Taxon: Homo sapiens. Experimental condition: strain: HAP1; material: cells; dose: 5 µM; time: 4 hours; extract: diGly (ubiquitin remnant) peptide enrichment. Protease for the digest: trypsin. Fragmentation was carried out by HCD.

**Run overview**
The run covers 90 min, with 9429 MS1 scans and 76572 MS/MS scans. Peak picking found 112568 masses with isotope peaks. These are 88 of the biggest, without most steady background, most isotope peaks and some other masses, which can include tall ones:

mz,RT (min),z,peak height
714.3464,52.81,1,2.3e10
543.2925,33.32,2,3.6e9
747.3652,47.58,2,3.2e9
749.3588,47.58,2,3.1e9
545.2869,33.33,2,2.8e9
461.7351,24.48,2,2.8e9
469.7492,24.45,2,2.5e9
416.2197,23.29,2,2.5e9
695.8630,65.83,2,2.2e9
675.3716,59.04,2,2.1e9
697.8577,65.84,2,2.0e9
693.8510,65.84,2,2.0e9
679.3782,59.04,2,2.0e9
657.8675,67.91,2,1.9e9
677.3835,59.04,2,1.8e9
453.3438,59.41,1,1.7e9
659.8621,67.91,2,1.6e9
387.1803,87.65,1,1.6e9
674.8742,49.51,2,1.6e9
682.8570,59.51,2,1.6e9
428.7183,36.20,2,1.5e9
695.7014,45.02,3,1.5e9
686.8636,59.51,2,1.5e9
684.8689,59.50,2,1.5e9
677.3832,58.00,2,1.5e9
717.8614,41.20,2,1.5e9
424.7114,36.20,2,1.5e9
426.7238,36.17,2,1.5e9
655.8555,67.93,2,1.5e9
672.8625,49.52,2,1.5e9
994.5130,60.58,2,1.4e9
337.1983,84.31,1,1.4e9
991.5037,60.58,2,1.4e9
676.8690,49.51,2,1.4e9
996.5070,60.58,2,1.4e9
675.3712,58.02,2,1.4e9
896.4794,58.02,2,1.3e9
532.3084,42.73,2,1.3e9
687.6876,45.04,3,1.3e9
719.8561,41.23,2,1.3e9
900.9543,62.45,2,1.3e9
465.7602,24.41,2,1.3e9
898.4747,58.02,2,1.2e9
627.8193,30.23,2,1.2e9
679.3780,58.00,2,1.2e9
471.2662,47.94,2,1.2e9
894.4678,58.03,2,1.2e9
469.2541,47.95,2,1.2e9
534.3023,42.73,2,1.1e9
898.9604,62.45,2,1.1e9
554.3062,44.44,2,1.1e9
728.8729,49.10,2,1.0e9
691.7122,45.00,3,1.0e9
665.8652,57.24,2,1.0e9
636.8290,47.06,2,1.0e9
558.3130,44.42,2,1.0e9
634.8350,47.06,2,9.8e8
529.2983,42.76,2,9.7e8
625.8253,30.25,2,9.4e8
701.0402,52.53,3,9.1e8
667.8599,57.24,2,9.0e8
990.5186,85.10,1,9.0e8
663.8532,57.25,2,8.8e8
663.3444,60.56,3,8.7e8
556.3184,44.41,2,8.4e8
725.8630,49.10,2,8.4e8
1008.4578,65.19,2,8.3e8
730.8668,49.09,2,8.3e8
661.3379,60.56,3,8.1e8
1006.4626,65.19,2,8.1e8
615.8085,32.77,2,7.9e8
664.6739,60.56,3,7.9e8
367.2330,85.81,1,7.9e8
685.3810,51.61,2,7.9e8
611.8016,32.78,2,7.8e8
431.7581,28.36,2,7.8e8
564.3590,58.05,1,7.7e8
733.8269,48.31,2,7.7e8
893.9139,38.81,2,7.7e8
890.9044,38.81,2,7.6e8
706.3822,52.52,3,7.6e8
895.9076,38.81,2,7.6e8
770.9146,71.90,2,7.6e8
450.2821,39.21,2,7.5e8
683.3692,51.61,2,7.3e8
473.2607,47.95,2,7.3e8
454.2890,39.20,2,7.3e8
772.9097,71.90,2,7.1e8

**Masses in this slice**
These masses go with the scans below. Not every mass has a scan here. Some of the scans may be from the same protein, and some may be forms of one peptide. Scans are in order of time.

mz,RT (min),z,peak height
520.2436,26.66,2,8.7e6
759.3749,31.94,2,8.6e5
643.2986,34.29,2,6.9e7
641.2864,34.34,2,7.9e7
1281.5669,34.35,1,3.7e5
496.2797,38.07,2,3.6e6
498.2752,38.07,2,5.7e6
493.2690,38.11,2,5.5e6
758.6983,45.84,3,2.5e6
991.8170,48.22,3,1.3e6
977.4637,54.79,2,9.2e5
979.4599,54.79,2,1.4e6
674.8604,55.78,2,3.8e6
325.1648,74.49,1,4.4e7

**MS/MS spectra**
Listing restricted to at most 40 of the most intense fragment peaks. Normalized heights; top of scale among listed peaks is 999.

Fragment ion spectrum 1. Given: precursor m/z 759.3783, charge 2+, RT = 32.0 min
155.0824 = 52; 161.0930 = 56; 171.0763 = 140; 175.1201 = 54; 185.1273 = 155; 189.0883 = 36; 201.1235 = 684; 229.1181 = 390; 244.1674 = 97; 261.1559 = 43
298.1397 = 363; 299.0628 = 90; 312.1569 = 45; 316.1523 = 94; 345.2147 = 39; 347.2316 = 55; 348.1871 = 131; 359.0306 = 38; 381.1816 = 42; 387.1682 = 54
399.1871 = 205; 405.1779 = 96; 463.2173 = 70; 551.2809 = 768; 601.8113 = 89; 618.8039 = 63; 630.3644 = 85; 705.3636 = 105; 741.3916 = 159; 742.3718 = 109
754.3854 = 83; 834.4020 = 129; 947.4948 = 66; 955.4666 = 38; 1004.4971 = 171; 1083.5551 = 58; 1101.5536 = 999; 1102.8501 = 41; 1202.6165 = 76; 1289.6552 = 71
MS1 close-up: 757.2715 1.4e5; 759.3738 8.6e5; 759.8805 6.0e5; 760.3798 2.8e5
Best hit: DLSTPGLEK(+114.04)DSGGK (0.99)
Fragment ions:
155.0824 = 52 int. PG; 161.0930 = 56 int. ST-28; 171.0763 = 140 int. ST-18; 175.1201 = 54 unknown; 185.1273 = 155 unknown; 189.0883 = 36 int. ST; 201.1235 = 684 a_2; 229.1181 = 390 b_2; 244.1674 = 97 unknown; 261.1559 = 43 y_3
298.1397 = 363 b_3-18; 299.0628 = 90 unknown; 312.1569 = 45 unknown; 316.1523 = 94 b_3; 345.2147 = 39 unknown; 347.2316 = 55 unknown; 348.1871 = 131 y_4; 359.0306 = 38 unknown; 381.1816 = 42 unknown; 387.1682 = 54 unknown
399.1871 = 205 b_4-18; 405.1779 = 96 unknown; 463.2173 = 70 y_5; 551.2809 = 768 y_10^2+; 601.8113 = 89 y_11^2+; 618.8039 = 63 unknown; 630.3644 = 85 unknown; 705.3636 = 105 y_6; 741.3916 = 159 unknown; 742.3718 = 109 unknown
754.3854 = 83 unknown; 834.4020 = 129 y_7; 947.4948 = 66 y_8; 955.4666 = 38 unknown; 1004.4971 = 171 y_9; 1083.5551 = 58 y_10-18; 1101.5536 = 999 y_10; 1102.8501 = 41 unknown; 1202.6165 = 76 y_11; 1289.6552 = 71 y_12

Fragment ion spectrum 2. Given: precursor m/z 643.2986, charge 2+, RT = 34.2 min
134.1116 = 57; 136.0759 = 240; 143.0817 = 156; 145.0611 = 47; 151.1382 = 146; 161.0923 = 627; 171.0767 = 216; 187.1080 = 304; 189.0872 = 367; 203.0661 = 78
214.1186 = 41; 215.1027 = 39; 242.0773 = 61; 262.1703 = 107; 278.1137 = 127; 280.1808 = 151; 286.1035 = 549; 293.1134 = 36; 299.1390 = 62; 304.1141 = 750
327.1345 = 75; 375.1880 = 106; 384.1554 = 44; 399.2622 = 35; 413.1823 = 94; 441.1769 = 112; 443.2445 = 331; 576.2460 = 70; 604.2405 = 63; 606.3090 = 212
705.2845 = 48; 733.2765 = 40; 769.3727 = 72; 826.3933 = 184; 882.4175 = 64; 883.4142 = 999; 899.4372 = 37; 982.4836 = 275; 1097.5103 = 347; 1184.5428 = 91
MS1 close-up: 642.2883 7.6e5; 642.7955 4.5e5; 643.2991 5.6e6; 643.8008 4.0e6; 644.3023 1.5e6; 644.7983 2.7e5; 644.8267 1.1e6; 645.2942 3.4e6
Best hit: TSDVGGYYYEK(+4.03) (0.99)
Fragment ions:
134.1116 = 57 y_1-17; 136.0759 = 240 imm(Y); 143.0817 = 156 unknown; 145.0611 = 47 unknown; 151.1382 = 146 y_1; 161.0923 = 627 a_2; 171.0767 = 216 b_2-18; 187.1080 = 304 int. DV-28; 189.0872 = 367 b_2; 203.0661 = 78 int. SD
214.1186 = 41 int. VGG; 215.1027 = 39 int. DV; 242.0773 = 61 unknown; 262.1703 = 107 y_2-18; 278.1137 = 127 int. GGY; 280.1808 = 151 y_2; 286.1035 = 549 b_3-18; 293.1134 = 36 int. YE; 299.1390 = 62 int. YY-28; 304.1141 = 750 b_3
327.1345 = 75 int. YY; 375.1880 = 106 unknown; 384.1554 = 44 int. GYY; 399.2622 = 35 unknown; 413.1823 = 94 unknown; 441.1769 = 112 int. GGYY; 443.2445 = 331 y_3; 576.2460 = 70 unknown; 604.2405 = 63 unknown; 606.3090 = 212 y_4
705.2845 = 48 unknown; 733.2765 = 40 unknown; 769.3727 = 72 y_5; 826.3933 = 184 y_6; 882.4175 = 64 unknown; 883.4142 = 999 y_7; 899.4372 = 37 unknown; 982.4836 = 275 y_8; 1097.5103 = 347 y_9; 1184.5428 = 91 y_10

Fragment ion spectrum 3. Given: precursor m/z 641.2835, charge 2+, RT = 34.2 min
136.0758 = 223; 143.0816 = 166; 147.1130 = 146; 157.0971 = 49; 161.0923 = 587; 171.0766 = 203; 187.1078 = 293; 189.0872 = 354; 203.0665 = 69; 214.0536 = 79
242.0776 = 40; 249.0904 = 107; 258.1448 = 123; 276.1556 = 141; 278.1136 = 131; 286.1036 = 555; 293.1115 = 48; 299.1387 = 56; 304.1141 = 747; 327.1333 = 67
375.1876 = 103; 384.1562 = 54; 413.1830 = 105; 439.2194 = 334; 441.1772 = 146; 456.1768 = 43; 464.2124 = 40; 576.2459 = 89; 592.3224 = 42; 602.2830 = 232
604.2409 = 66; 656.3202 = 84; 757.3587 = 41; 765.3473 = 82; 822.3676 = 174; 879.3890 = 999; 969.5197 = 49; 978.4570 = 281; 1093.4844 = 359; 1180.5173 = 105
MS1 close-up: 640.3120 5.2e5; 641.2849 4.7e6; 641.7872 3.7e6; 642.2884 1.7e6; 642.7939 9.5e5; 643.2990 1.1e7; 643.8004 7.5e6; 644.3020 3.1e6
Against scan 2, the neutral mass is about 4.03 Da lighter. The peaks in common include scan 2's b_2 and b_3. Shifted by that mass: scan 2's y_1 to 147.1130, y_2 to 276.1556, y_3 to 439.2194, y_4 to 602.2830, y_5 to 765.3473.
Best hit: TSDVGGYYYEK (0.99)
Fragment ions:
136.0758 = 223 imm(Y); 143.0816 = 166 unknown; 147.1130 = 146 y_1; 157.0971 = 49 int. VG; 161.0923 = 587 a_2; 171.0766 = 203 b_2-18; 187.1078 = 293 unknown; 189.0872 = 354 b_2; 203.0665 = 69 int. SD; 214.0536 = 79 unknown
242.0776 = 40 unknown; 249.0904 = 107 unknown; 258.1448 = 123 y_2-18; 276.1556 = 141 y_2; 278.1136 = 131 int. GGY; 286.1036 = 555 b_3-18; 293.1115 = 48 int. YE; 299.1387 = 56 int. YY-28; 304.1141 = 747 b_3; 327.1333 = 67 int. YY
375.1876 = 103 unknown; 384.1562 = 54 int. GYY; 413.1830 = 105 unknown; 439.2194 = 334 y_3; 441.1772 = 146 int. GGYY; 456.1768 = 43 int. YYE; 464.2124 = 40 unknown; 576.2459 = 89 unknown; 592.3224 = 42 unknown; 602.2830 = 232 y_4
604.2409 = 66 unknown; 656.3202 = 84 unknown; 757.3587 = 41 unknown; 765.3473 = 82 y_5; 822.3676 = 174 y_6; 879.3890 = 999 y_7; 969.5197 = 49 unknown; 978.4570 = 281 y_8; 1093.4844 = 359 y_9; 1180.5173 = 105 y_10

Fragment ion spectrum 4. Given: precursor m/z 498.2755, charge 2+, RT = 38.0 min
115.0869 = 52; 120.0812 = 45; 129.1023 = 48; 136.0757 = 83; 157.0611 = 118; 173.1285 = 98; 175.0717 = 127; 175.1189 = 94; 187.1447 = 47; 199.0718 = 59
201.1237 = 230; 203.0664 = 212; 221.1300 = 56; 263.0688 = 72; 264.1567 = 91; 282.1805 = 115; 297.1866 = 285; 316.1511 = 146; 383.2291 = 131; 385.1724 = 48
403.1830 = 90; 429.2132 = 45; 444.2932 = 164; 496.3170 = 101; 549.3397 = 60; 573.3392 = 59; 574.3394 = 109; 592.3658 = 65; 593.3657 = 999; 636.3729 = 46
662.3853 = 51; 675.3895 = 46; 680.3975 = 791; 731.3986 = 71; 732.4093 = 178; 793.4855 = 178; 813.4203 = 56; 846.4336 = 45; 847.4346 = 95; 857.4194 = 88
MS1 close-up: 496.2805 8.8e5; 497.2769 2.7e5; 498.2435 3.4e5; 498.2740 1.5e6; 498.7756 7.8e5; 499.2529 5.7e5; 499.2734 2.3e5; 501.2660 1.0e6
Best hit: SDISPLTPR(+10.01) (0.99)
Fragment ions:
115.0869 = 52 unknown; 120.0812 = 45 unknown; 129.1023 = 48 unknown; 136.0757 = 83 unknown; 157.0611 = 118 unknown; 173.1285 = 98 int. IS-28; 175.0717 = 127 a_2; 175.1189 = 94 unknown; 187.1447 = 47 unknown; 199.0718 = 59 unknown
201.1237 = 230 int. IS; 203.0664 = 212 b_2; 221.1300 = 56 unknown; 263.0688 = 72 unknown; 264.1567 = 91 unknown; 282.1805 = 115 y_2; 297.1866 = 285 y_5^2+; 316.1511 = 146 b_3; 383.2291 = 131 y_3; 385.1724 = 48 b_4-18
403.1830 = 90 b_4; 429.2132 = 45 unknown; 444.2932 = 164 unknown; 496.3170 = 101 y_4; 549.3397 = 60 unknown; 573.3392 = 59 unknown; 574.3394 = 109 unknown; 592.3658 = 65 unknown; 593.3657 = 999 y_5; 636.3729 = 46 unknown
662.3853 = 51 y_6-18; 675.3895 = 46 unknown; 680.3975 = 791 y_6; 731.3986 = 71 unknown; 732.4093 = 178 unknown; 793.4855 = 178 y_7; 813.4203 = 56 unknown; 846.4336 = 45 unknown; 847.4346 = 95 unknown; 857.4194 = 88 unknown

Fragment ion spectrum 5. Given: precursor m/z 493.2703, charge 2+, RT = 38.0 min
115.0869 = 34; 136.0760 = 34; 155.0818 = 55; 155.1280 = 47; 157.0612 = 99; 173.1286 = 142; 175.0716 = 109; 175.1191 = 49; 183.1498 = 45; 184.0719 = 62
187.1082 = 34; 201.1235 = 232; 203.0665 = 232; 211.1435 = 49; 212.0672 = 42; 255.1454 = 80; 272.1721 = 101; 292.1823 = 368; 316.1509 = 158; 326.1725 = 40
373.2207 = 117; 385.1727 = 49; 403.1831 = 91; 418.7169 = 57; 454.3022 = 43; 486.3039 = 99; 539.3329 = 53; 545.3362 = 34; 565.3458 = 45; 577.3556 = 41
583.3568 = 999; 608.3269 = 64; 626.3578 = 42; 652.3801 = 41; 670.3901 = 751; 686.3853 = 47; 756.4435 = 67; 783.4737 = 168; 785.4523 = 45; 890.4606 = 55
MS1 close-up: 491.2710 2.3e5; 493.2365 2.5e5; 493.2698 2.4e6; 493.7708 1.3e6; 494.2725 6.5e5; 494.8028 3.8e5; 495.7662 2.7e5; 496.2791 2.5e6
Against scan 4, this peptide measures about 10.01 Da lighter. Shared peaks include that scan's b_2, b_3 and b_4. Shifted by that mass, divided by the ion's charge: that scan's y_2 to 272.1721, y_3 to 373.2207, y_4 to 486.3039, y_5 to 583.3568, y_5^2+ to 292.1823.
Best hit: SDISPLTPR (0.99)
Fragment ions:
115.0869 = 34 unknown; 136.0760 = 34 unknown; 155.0818 = 55 unknown; 155.1280 = 47 unknown; 157.0612 = 99 unknown; 173.1286 = 142 int. IS-28; 175.0716 = 109 a_2; 175.1191 = 49 y_1; 183.1498 = 45 int. PL-28; 184.0719 = 62 unknown
187.1082 = 34 unknown; 201.1235 = 232 int. IS; 203.0665 = 232 b_2; 211.1435 = 49 int. PL; 212.0672 = 42 unknown; 255.1454 = 80 y_2-17; 272.1721 = 101 y_2; 292.1823 = 368 y_5^2+; 316.1509 = 158 b_3; 326.1725 = 40 unknown
373.2207 = 117 y_3; 385.1727 = 49 b_4-18; 403.1831 = 91 b_4; 418.7169 = 57 unknown; 454.3022 = 43 unknown; 486.3039 = 99 y_4; 539.3329 = 53 unknown; 545.3362 = 34 unknown; 565.3458 = 45 y_5-18; 577.3556 = 41 unknown
583.3568 = 999 y_5; 608.3269 = 64 unknown; 626.3578 = 42 unknown; 652.3801 = 41 y_6-18; 670.3901 = 751 y_6; 686.3853 = 47 unknown; 756.4435 = 67 unknown; 783.4737 = 168 y_7; 785.4523 = 45 unknown; 890.4606 = 55 unknown

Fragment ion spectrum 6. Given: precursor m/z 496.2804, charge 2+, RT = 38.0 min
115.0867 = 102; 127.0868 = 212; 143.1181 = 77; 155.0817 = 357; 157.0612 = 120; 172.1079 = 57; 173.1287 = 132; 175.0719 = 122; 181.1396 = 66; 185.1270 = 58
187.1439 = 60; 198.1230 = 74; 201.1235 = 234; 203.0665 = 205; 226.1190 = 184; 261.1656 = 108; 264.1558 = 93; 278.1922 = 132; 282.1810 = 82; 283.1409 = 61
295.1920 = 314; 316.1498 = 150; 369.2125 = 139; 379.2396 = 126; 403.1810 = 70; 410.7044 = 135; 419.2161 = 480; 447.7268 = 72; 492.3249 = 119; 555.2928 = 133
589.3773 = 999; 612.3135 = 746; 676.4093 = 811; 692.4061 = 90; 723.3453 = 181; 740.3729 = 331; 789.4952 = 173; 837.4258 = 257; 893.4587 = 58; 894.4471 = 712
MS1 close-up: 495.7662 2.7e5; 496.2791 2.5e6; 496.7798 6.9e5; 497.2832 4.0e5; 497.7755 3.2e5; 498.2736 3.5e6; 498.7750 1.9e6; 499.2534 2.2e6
Compared with scan 5, the neutral mass is about 6.02 Da heavier. The peaks in common include scan 5's b_2, b_3 and b_4. Moved by the same mass: that scan's y_1 to 181.1396, y_2 to 278.1922, y_3 to 379.2396, y_4 to 492.3249, y_5 to 589.3773.
Best hit: SDISPLTPR(+6.02) (0.99)
Fragment ions:
115.0867 = 102 unknown; 127.0868 = 212 unknown; 143.1181 = 77 unknown; 155.0817 = 357 unknown; 157.0612 = 120 unknown; 172.1079 = 57 unknown; 173.1287 = 132 unknown; 175.0719 = 122 a_2; 181.1396 = 66 y_1; 185.1270 = 58 unknown
187.1439 = 60 unknown; 198.1230 = 74 unknown; 201.1235 = 234 unknown; 203.0665 = 205 b_2; 226.1190 = 184 unknown; 261.1656 = 108 y_2-17; 264.1558 = 93 unknown; 278.1922 = 132 y_2; 282.1810 = 82 unknown; 283.1409 = 61 unknown
295.1920 = 314 y_5^2+; 316.1498 = 150 b_3; 369.2125 = 139 unknown; 379.2396 = 126 y_3; 403.1810 = 70 b_4; 410.7044 = 135 unknown; 419.2161 = 480 unknown; 447.7268 = 72 unknown; 492.3249 = 119 y_4; 555.2928 = 133 unknown
589.3773 = 999 y_5; 612.3135 = 746 unknown; 676.4093 = 811 y_6; 692.4061 = 90 unknown; 723.3453 = 181 unknown; 740.3729 = 331 unknown; 789.4952 = 173 y_7; 837.4258 = 257 unknown; 893.4587 = 58 unknown; 894.4471 = 712 unknown

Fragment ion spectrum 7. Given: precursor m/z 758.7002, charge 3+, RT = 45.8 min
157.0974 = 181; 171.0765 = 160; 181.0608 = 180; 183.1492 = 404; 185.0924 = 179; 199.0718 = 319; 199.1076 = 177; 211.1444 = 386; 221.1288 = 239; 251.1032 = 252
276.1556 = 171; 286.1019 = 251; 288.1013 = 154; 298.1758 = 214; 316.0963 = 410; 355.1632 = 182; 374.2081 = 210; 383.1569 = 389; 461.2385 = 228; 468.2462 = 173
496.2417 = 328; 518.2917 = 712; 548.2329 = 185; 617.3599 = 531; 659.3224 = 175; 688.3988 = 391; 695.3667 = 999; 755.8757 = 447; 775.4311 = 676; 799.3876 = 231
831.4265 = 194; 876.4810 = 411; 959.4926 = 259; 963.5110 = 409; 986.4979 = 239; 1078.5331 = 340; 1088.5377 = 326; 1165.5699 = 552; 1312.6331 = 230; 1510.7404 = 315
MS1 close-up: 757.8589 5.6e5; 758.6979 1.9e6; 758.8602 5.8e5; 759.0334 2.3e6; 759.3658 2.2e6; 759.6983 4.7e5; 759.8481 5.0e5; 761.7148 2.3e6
Best hit: ESSPLYSPTFSDSTSAVK(+114.04)EK (0.99)
Fragment ions:
157.0974 = 181 int. SP-28; 171.0765 = 160 unknown; 181.0608 = 180 unknown; 183.1492 = 404 int. PL-28; 185.0924 = 179 int. SP; 199.0718 = 319 b_2-18; 199.1076 = 177 int. PT; 211.1444 = 386 int. PL; 221.1288 = 239 unknown; 251.1032 = 252 int. YS
276.1556 = 171 y_2; 286.1019 = 251 b_3-18; 288.1013 = 154 unknown; 298.1758 = 214 int. SPL; 316.0963 = 410 unknown; 355.1632 = 182 unknown; 374.2081 = 210 int. PLY; 383.1569 = 389 b_4-18; 461.2385 = 228 int. SPLY; 468.2462 = 173 unknown
496.2417 = 328 b_5-18; 518.2917 = 712 y_3; 548.2329 = 185 int. PTFSD; 617.3599 = 531 y_4; 659.3224 = 175 unknown; 688.3988 = 391 y_5; 695.3667 = 999 unknown; 755.8757 = 447 y_13^2+; 775.4311 = 676 y_6; 799.3876 = 231 y_14^2+
831.4265 = 194 unknown; 876.4810 = 411 y_7; 959.4926 = 259 unknown; 963.5110 = 409 y_8; 986.4979 = 239 unknown; 1078.5331 = 340 y_9; 1088.5377 = 326 unknown; 1165.5699 = 552 y_10; 1312.6331 = 230 y_11; 1510.7404 = 315 y_13

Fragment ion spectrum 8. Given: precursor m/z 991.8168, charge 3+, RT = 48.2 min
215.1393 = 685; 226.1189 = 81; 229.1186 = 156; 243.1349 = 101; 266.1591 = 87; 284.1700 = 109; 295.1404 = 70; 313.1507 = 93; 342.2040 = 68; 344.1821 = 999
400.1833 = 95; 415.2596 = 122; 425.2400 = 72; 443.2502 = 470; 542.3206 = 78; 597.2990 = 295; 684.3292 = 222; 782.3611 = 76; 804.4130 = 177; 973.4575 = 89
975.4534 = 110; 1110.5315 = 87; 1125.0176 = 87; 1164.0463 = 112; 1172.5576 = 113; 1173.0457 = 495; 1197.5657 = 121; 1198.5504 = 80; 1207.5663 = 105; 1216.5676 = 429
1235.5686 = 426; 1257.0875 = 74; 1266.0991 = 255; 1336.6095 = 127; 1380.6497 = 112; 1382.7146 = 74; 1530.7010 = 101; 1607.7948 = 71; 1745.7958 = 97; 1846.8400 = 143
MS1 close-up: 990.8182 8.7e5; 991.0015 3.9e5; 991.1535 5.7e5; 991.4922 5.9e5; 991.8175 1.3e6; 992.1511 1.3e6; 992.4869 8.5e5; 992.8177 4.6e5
Best hit: TLEVVSPSQSVTGSAGHTPYYQSPTDEK(+8.01) (0.99)
Fragment ions:
215.1393 = 685 b_2; 226.1189 = 81 unknown; 229.1186 = 156 int. EV; 243.1349 = 101 int. LE; 266.1591 = 87 y_2-18; 284.1700 = 109 y_2; 295.1404 = 70 int. PSQ-18; 313.1507 = 93 int. PSQ; 342.2040 = 68 int. LEV; 344.1821 = 999 b_3
400.1833 = 95 int. SPSQ; 415.2596 = 122 a_4; 425.2400 = 72 b_4-18; 443.2502 = 470 b_4; 542.3206 = 78 b_5; 597.2990 = 295 y_5; 684.3292 = 222 y_6; 782.3611 = 76 unknown; 804.4130 = 177 unknown; 973.4575 = 89 y_18^2+
975.4534 = 110 y_8; 1110.5315 = 87 unknown; 1125.0176 = 87 unknown; 1164.0463 = 112 y_22-18^2+; 1172.5576 = 113 unknown; 1173.0457 = 495 y_22^2+; 1197.5657 = 121 unknown; 1198.5504 = 80 unknown; 1207.5663 = 105 y_23-18^2+; 1216.5676 = 429 y_23^2+
1235.5686 = 426 y_10; 1257.0875 = 74 y_24-18^2+; 1266.0991 = 255 y_24^2+; 1336.6095 = 127 y_11; 1380.6497 = 112 unknown; 1382.7146 = 74 unknown; 1530.7010 = 101 y_13; 1607.7948 = 71 unknown; 1745.7958 = 97 y_16; 1846.8400 = 143 y_17

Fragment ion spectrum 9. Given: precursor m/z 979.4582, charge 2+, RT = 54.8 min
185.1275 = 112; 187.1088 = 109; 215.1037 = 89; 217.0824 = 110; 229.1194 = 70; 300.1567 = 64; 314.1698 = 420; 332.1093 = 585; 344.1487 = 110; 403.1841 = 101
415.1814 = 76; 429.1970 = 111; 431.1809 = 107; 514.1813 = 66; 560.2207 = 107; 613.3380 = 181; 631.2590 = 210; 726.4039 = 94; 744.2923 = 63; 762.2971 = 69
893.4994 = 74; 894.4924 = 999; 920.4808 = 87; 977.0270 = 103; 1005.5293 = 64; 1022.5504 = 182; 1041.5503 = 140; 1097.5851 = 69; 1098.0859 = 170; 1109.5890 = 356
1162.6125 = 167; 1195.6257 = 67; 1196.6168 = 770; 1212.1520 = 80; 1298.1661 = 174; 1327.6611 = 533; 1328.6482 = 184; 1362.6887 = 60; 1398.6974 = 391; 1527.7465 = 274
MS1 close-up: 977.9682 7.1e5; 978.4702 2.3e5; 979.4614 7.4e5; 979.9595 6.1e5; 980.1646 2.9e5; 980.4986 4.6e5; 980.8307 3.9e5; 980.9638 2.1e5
Best hit: TDDVEAMSSQPALALDER(+10.01) (0.99)
Fragment ions:
185.1275 = 112 y_1; 187.1088 = 109 int. DV-28; 215.1037 = 89 int. DV; 217.0824 = 110 b_2; 229.1194 = 70 int. VE; 300.1567 = 64 int. VEA; 314.1698 = 420 y_2; 332.1093 = 585 b_3; 344.1487 = 110 int. DVE; 403.1841 = 101 a_4
415.1814 = 76 int. DVEA; 429.1970 = 111 y_3; 431.1809 = 107 b_4; 514.1813 = 66 unknown; 560.2207 = 107 b_5; 613.3380 = 181 unknown; 631.2590 = 210 b_6; 726.4039 = 94 y_6; 744.2923 = 63 b_7-18; 762.2971 = 69 b_7
893.4994 = 74 unknown; 894.4924 = 999 y_8; 920.4808 = 87 unknown; 977.0270 = 103 unknown; 1005.5293 = 64 y_9-17; 1022.5504 = 182 y_9; 1041.5503 = 140 unknown; 1097.5851 = 69 unknown; 1098.0859 = 170 unknown; 1109.5890 = 356 y_10
1162.6125 = 167 unknown; 1195.6257 = 67 unknown; 1196.6168 = 770 y_11; 1212.1520 = 80 unknown; 1298.1661 = 174 unknown; 1327.6611 = 533 y_12; 1328.6482 = 184 unknown; 1362.6887 = 60 unknown; 1398.6974 = 391 y_13; 1527.7465 = 274 y_14

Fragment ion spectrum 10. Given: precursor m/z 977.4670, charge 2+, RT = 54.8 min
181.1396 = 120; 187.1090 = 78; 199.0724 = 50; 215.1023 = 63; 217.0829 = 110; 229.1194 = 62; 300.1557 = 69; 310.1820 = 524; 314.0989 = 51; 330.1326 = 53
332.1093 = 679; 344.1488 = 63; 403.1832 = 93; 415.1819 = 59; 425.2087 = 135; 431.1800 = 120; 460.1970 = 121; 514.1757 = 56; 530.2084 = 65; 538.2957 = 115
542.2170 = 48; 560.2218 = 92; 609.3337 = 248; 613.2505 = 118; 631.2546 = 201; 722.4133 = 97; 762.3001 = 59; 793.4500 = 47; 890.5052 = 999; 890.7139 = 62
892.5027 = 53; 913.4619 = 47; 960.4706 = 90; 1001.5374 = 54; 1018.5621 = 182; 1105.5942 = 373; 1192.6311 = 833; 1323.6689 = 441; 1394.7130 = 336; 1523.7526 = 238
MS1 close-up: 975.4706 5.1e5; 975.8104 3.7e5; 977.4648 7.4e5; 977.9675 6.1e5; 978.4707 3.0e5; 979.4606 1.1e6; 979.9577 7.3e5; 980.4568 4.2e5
Against scan 9, the neutral mass is about 3.98 Da lighter. The peaks in common include that scan's b_2, b_3, b_4, b_5, b_6 and b_7. Shifted by that mass: that scan's y_1 to 181.1396, y_2 to 310.1820, y_3 to 425.2087, y_6 to 722.4133, y_8 to 890.5052.
Best hit: TDDVEAMSSQPALALDER(+6.02) (0.99)
Fragment ions:
181.1396 = 120 y_1; 187.1090 = 78 int. DV-28; 199.0724 = 50 b_2-18; 215.1023 = 63 int. DV; 217.0829 = 110 b_2; 229.1194 = 62 int. VE; 300.1557 = 69 int. VEA; 310.1820 = 524 y_2; 314.0989 = 51 b_3-18; 330.1326 = 53 int. DDV
332.1093 = 679 b_3; 344.1488 = 63 int. DVE; 403.1832 = 93 a_4; 415.1819 = 59 int. DVEA; 425.2087 = 135 y_3; 431.1800 = 120 b_4; 460.1970 = 121 unknown; 514.1757 = 56 unknown; 530.2084 = 65 unknown; 538.2957 = 115 y_4
542.2170 = 48 b_5-18; 560.2218 = 92 b_5; 609.3337 = 248 y_5; 613.2505 = 118 b_6-18; 631.2546 = 201 b_6; 722.4133 = 97 y_6; 762.3001 = 59 b_7; 793.4500 = 47 y_7; 890.5052 = 999 y_8; 890.7139 = 62 unknown
892.5027 = 53 unknown; 913.4619 = 47 unknown; 960.4706 = 90 unknown; 1001.5374 = 54 y_9-17; 1018.5621 = 182 y_9; 1105.5942 = 373 y_10; 1192.6311 = 833 y_11; 1323.6689 = 441 y_12; 1394.7130 = 336 y_13; 1523.7526 = 238 y_14

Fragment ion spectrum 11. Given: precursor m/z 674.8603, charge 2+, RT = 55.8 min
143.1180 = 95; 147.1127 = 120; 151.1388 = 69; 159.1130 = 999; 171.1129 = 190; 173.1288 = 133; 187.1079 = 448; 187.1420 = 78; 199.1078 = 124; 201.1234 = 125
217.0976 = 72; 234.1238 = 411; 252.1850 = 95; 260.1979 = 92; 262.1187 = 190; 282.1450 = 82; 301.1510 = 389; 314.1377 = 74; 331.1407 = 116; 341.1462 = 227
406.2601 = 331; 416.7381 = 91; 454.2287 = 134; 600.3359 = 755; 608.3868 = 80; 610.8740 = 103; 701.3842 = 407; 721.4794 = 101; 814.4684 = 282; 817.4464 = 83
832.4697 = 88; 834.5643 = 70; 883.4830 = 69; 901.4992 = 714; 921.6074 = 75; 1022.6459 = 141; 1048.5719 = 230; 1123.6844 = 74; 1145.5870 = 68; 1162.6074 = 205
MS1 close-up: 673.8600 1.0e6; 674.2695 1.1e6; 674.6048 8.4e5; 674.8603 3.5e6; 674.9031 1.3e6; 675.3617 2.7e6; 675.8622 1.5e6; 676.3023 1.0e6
Best hit: SVNFSLTPNEIK (0.99)
Fragment ions:
143.1180 = 95 unknown; 147.1127 = 120 y_1; 151.1388 = 69 unknown; 159.1130 = 999 a_2; 171.1129 = 190 int. TP-28; 173.1288 = 133 int. SL-28; 187.1079 = 448 b_2; 187.1420 = 78 unknown; 199.1078 = 124 int. TP; 201.1234 = 125 int. SL
217.0976 = 72 unknown; 234.1238 = 411 int. NF-28; 252.1850 = 95 unknown; 260.1979 = 92 y_2; 262.1187 = 190 int. NF; 282.1450 = 82 unknown; 301.1510 = 389 b_3; 314.1377 = 74 unknown; 331.1407 = 116 unknown; 341.1462 = 227 int. PNE
406.2601 = 331 unknown; 416.7381 = 91 unknown; 454.2287 = 134 int. PNEI; 600.3359 = 755 y_5; 608.3868 = 80 unknown; 610.8740 = 103 unknown; 701.3842 = 407 y_6; 721.4794 = 101 unknown; 814.4684 = 282 y_7; 817.4464 = 83 unknown
832.4697 = 88 unknown; 834.5643 = 70 unknown; 883.4830 = 69 y_8-18; 901.4992 = 714 y_8; 921.6074 = 75 unknown; 1022.6459 = 141 unknown; 1048.5719 = 230 y_9; 1123.6844 = 74 unknown; 1145.5870 = 68 y_10-17; 1162.6074 = 205 y_10

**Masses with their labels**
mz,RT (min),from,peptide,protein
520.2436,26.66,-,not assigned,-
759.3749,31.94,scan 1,DLSTPGLEK(+114.04)DSGGK,MAP1B
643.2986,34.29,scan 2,TSDVGGYYYEK(+4.03),MAP1B
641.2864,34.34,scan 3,TSDVGGYYYEK,MAP1B
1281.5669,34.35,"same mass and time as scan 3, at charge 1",TSDVGGYYYEK,MAP1B
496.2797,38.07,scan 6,SDISPLTPR(+6.02),MAP1B
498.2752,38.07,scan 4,SDISPLTPR(+10.01),MAP1B
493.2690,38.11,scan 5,SDISPLTPR,MAP1B
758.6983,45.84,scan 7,ESSPLYSPTFSDSTSAVK(+114.04)EK,MAP1B
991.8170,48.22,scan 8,TLEVVSPSQSVTGSAGHTPYYQSPTDEK(+8.01),MAP1B
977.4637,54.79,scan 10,TDDVEAMSSQPALALDER(+6.02),MAP1B
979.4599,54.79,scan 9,TDDVEAMSSQPALALDER(+10.01),MAP1B
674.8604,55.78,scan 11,SVNFSLTPNEIK,MAP1B
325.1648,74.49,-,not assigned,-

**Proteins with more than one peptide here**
- Scans 1, 2, 3, 4, 5, 6, 7, 8, 9, 10 and 11: 7 peptides of Microtubule-associated protein 1B (MAP1B, P46821). These scans cover residues 1276-1287, 1317-1344, 1478-1495, 1782-1810, 1850-1863 and 1898-1908 of its 2468 residues.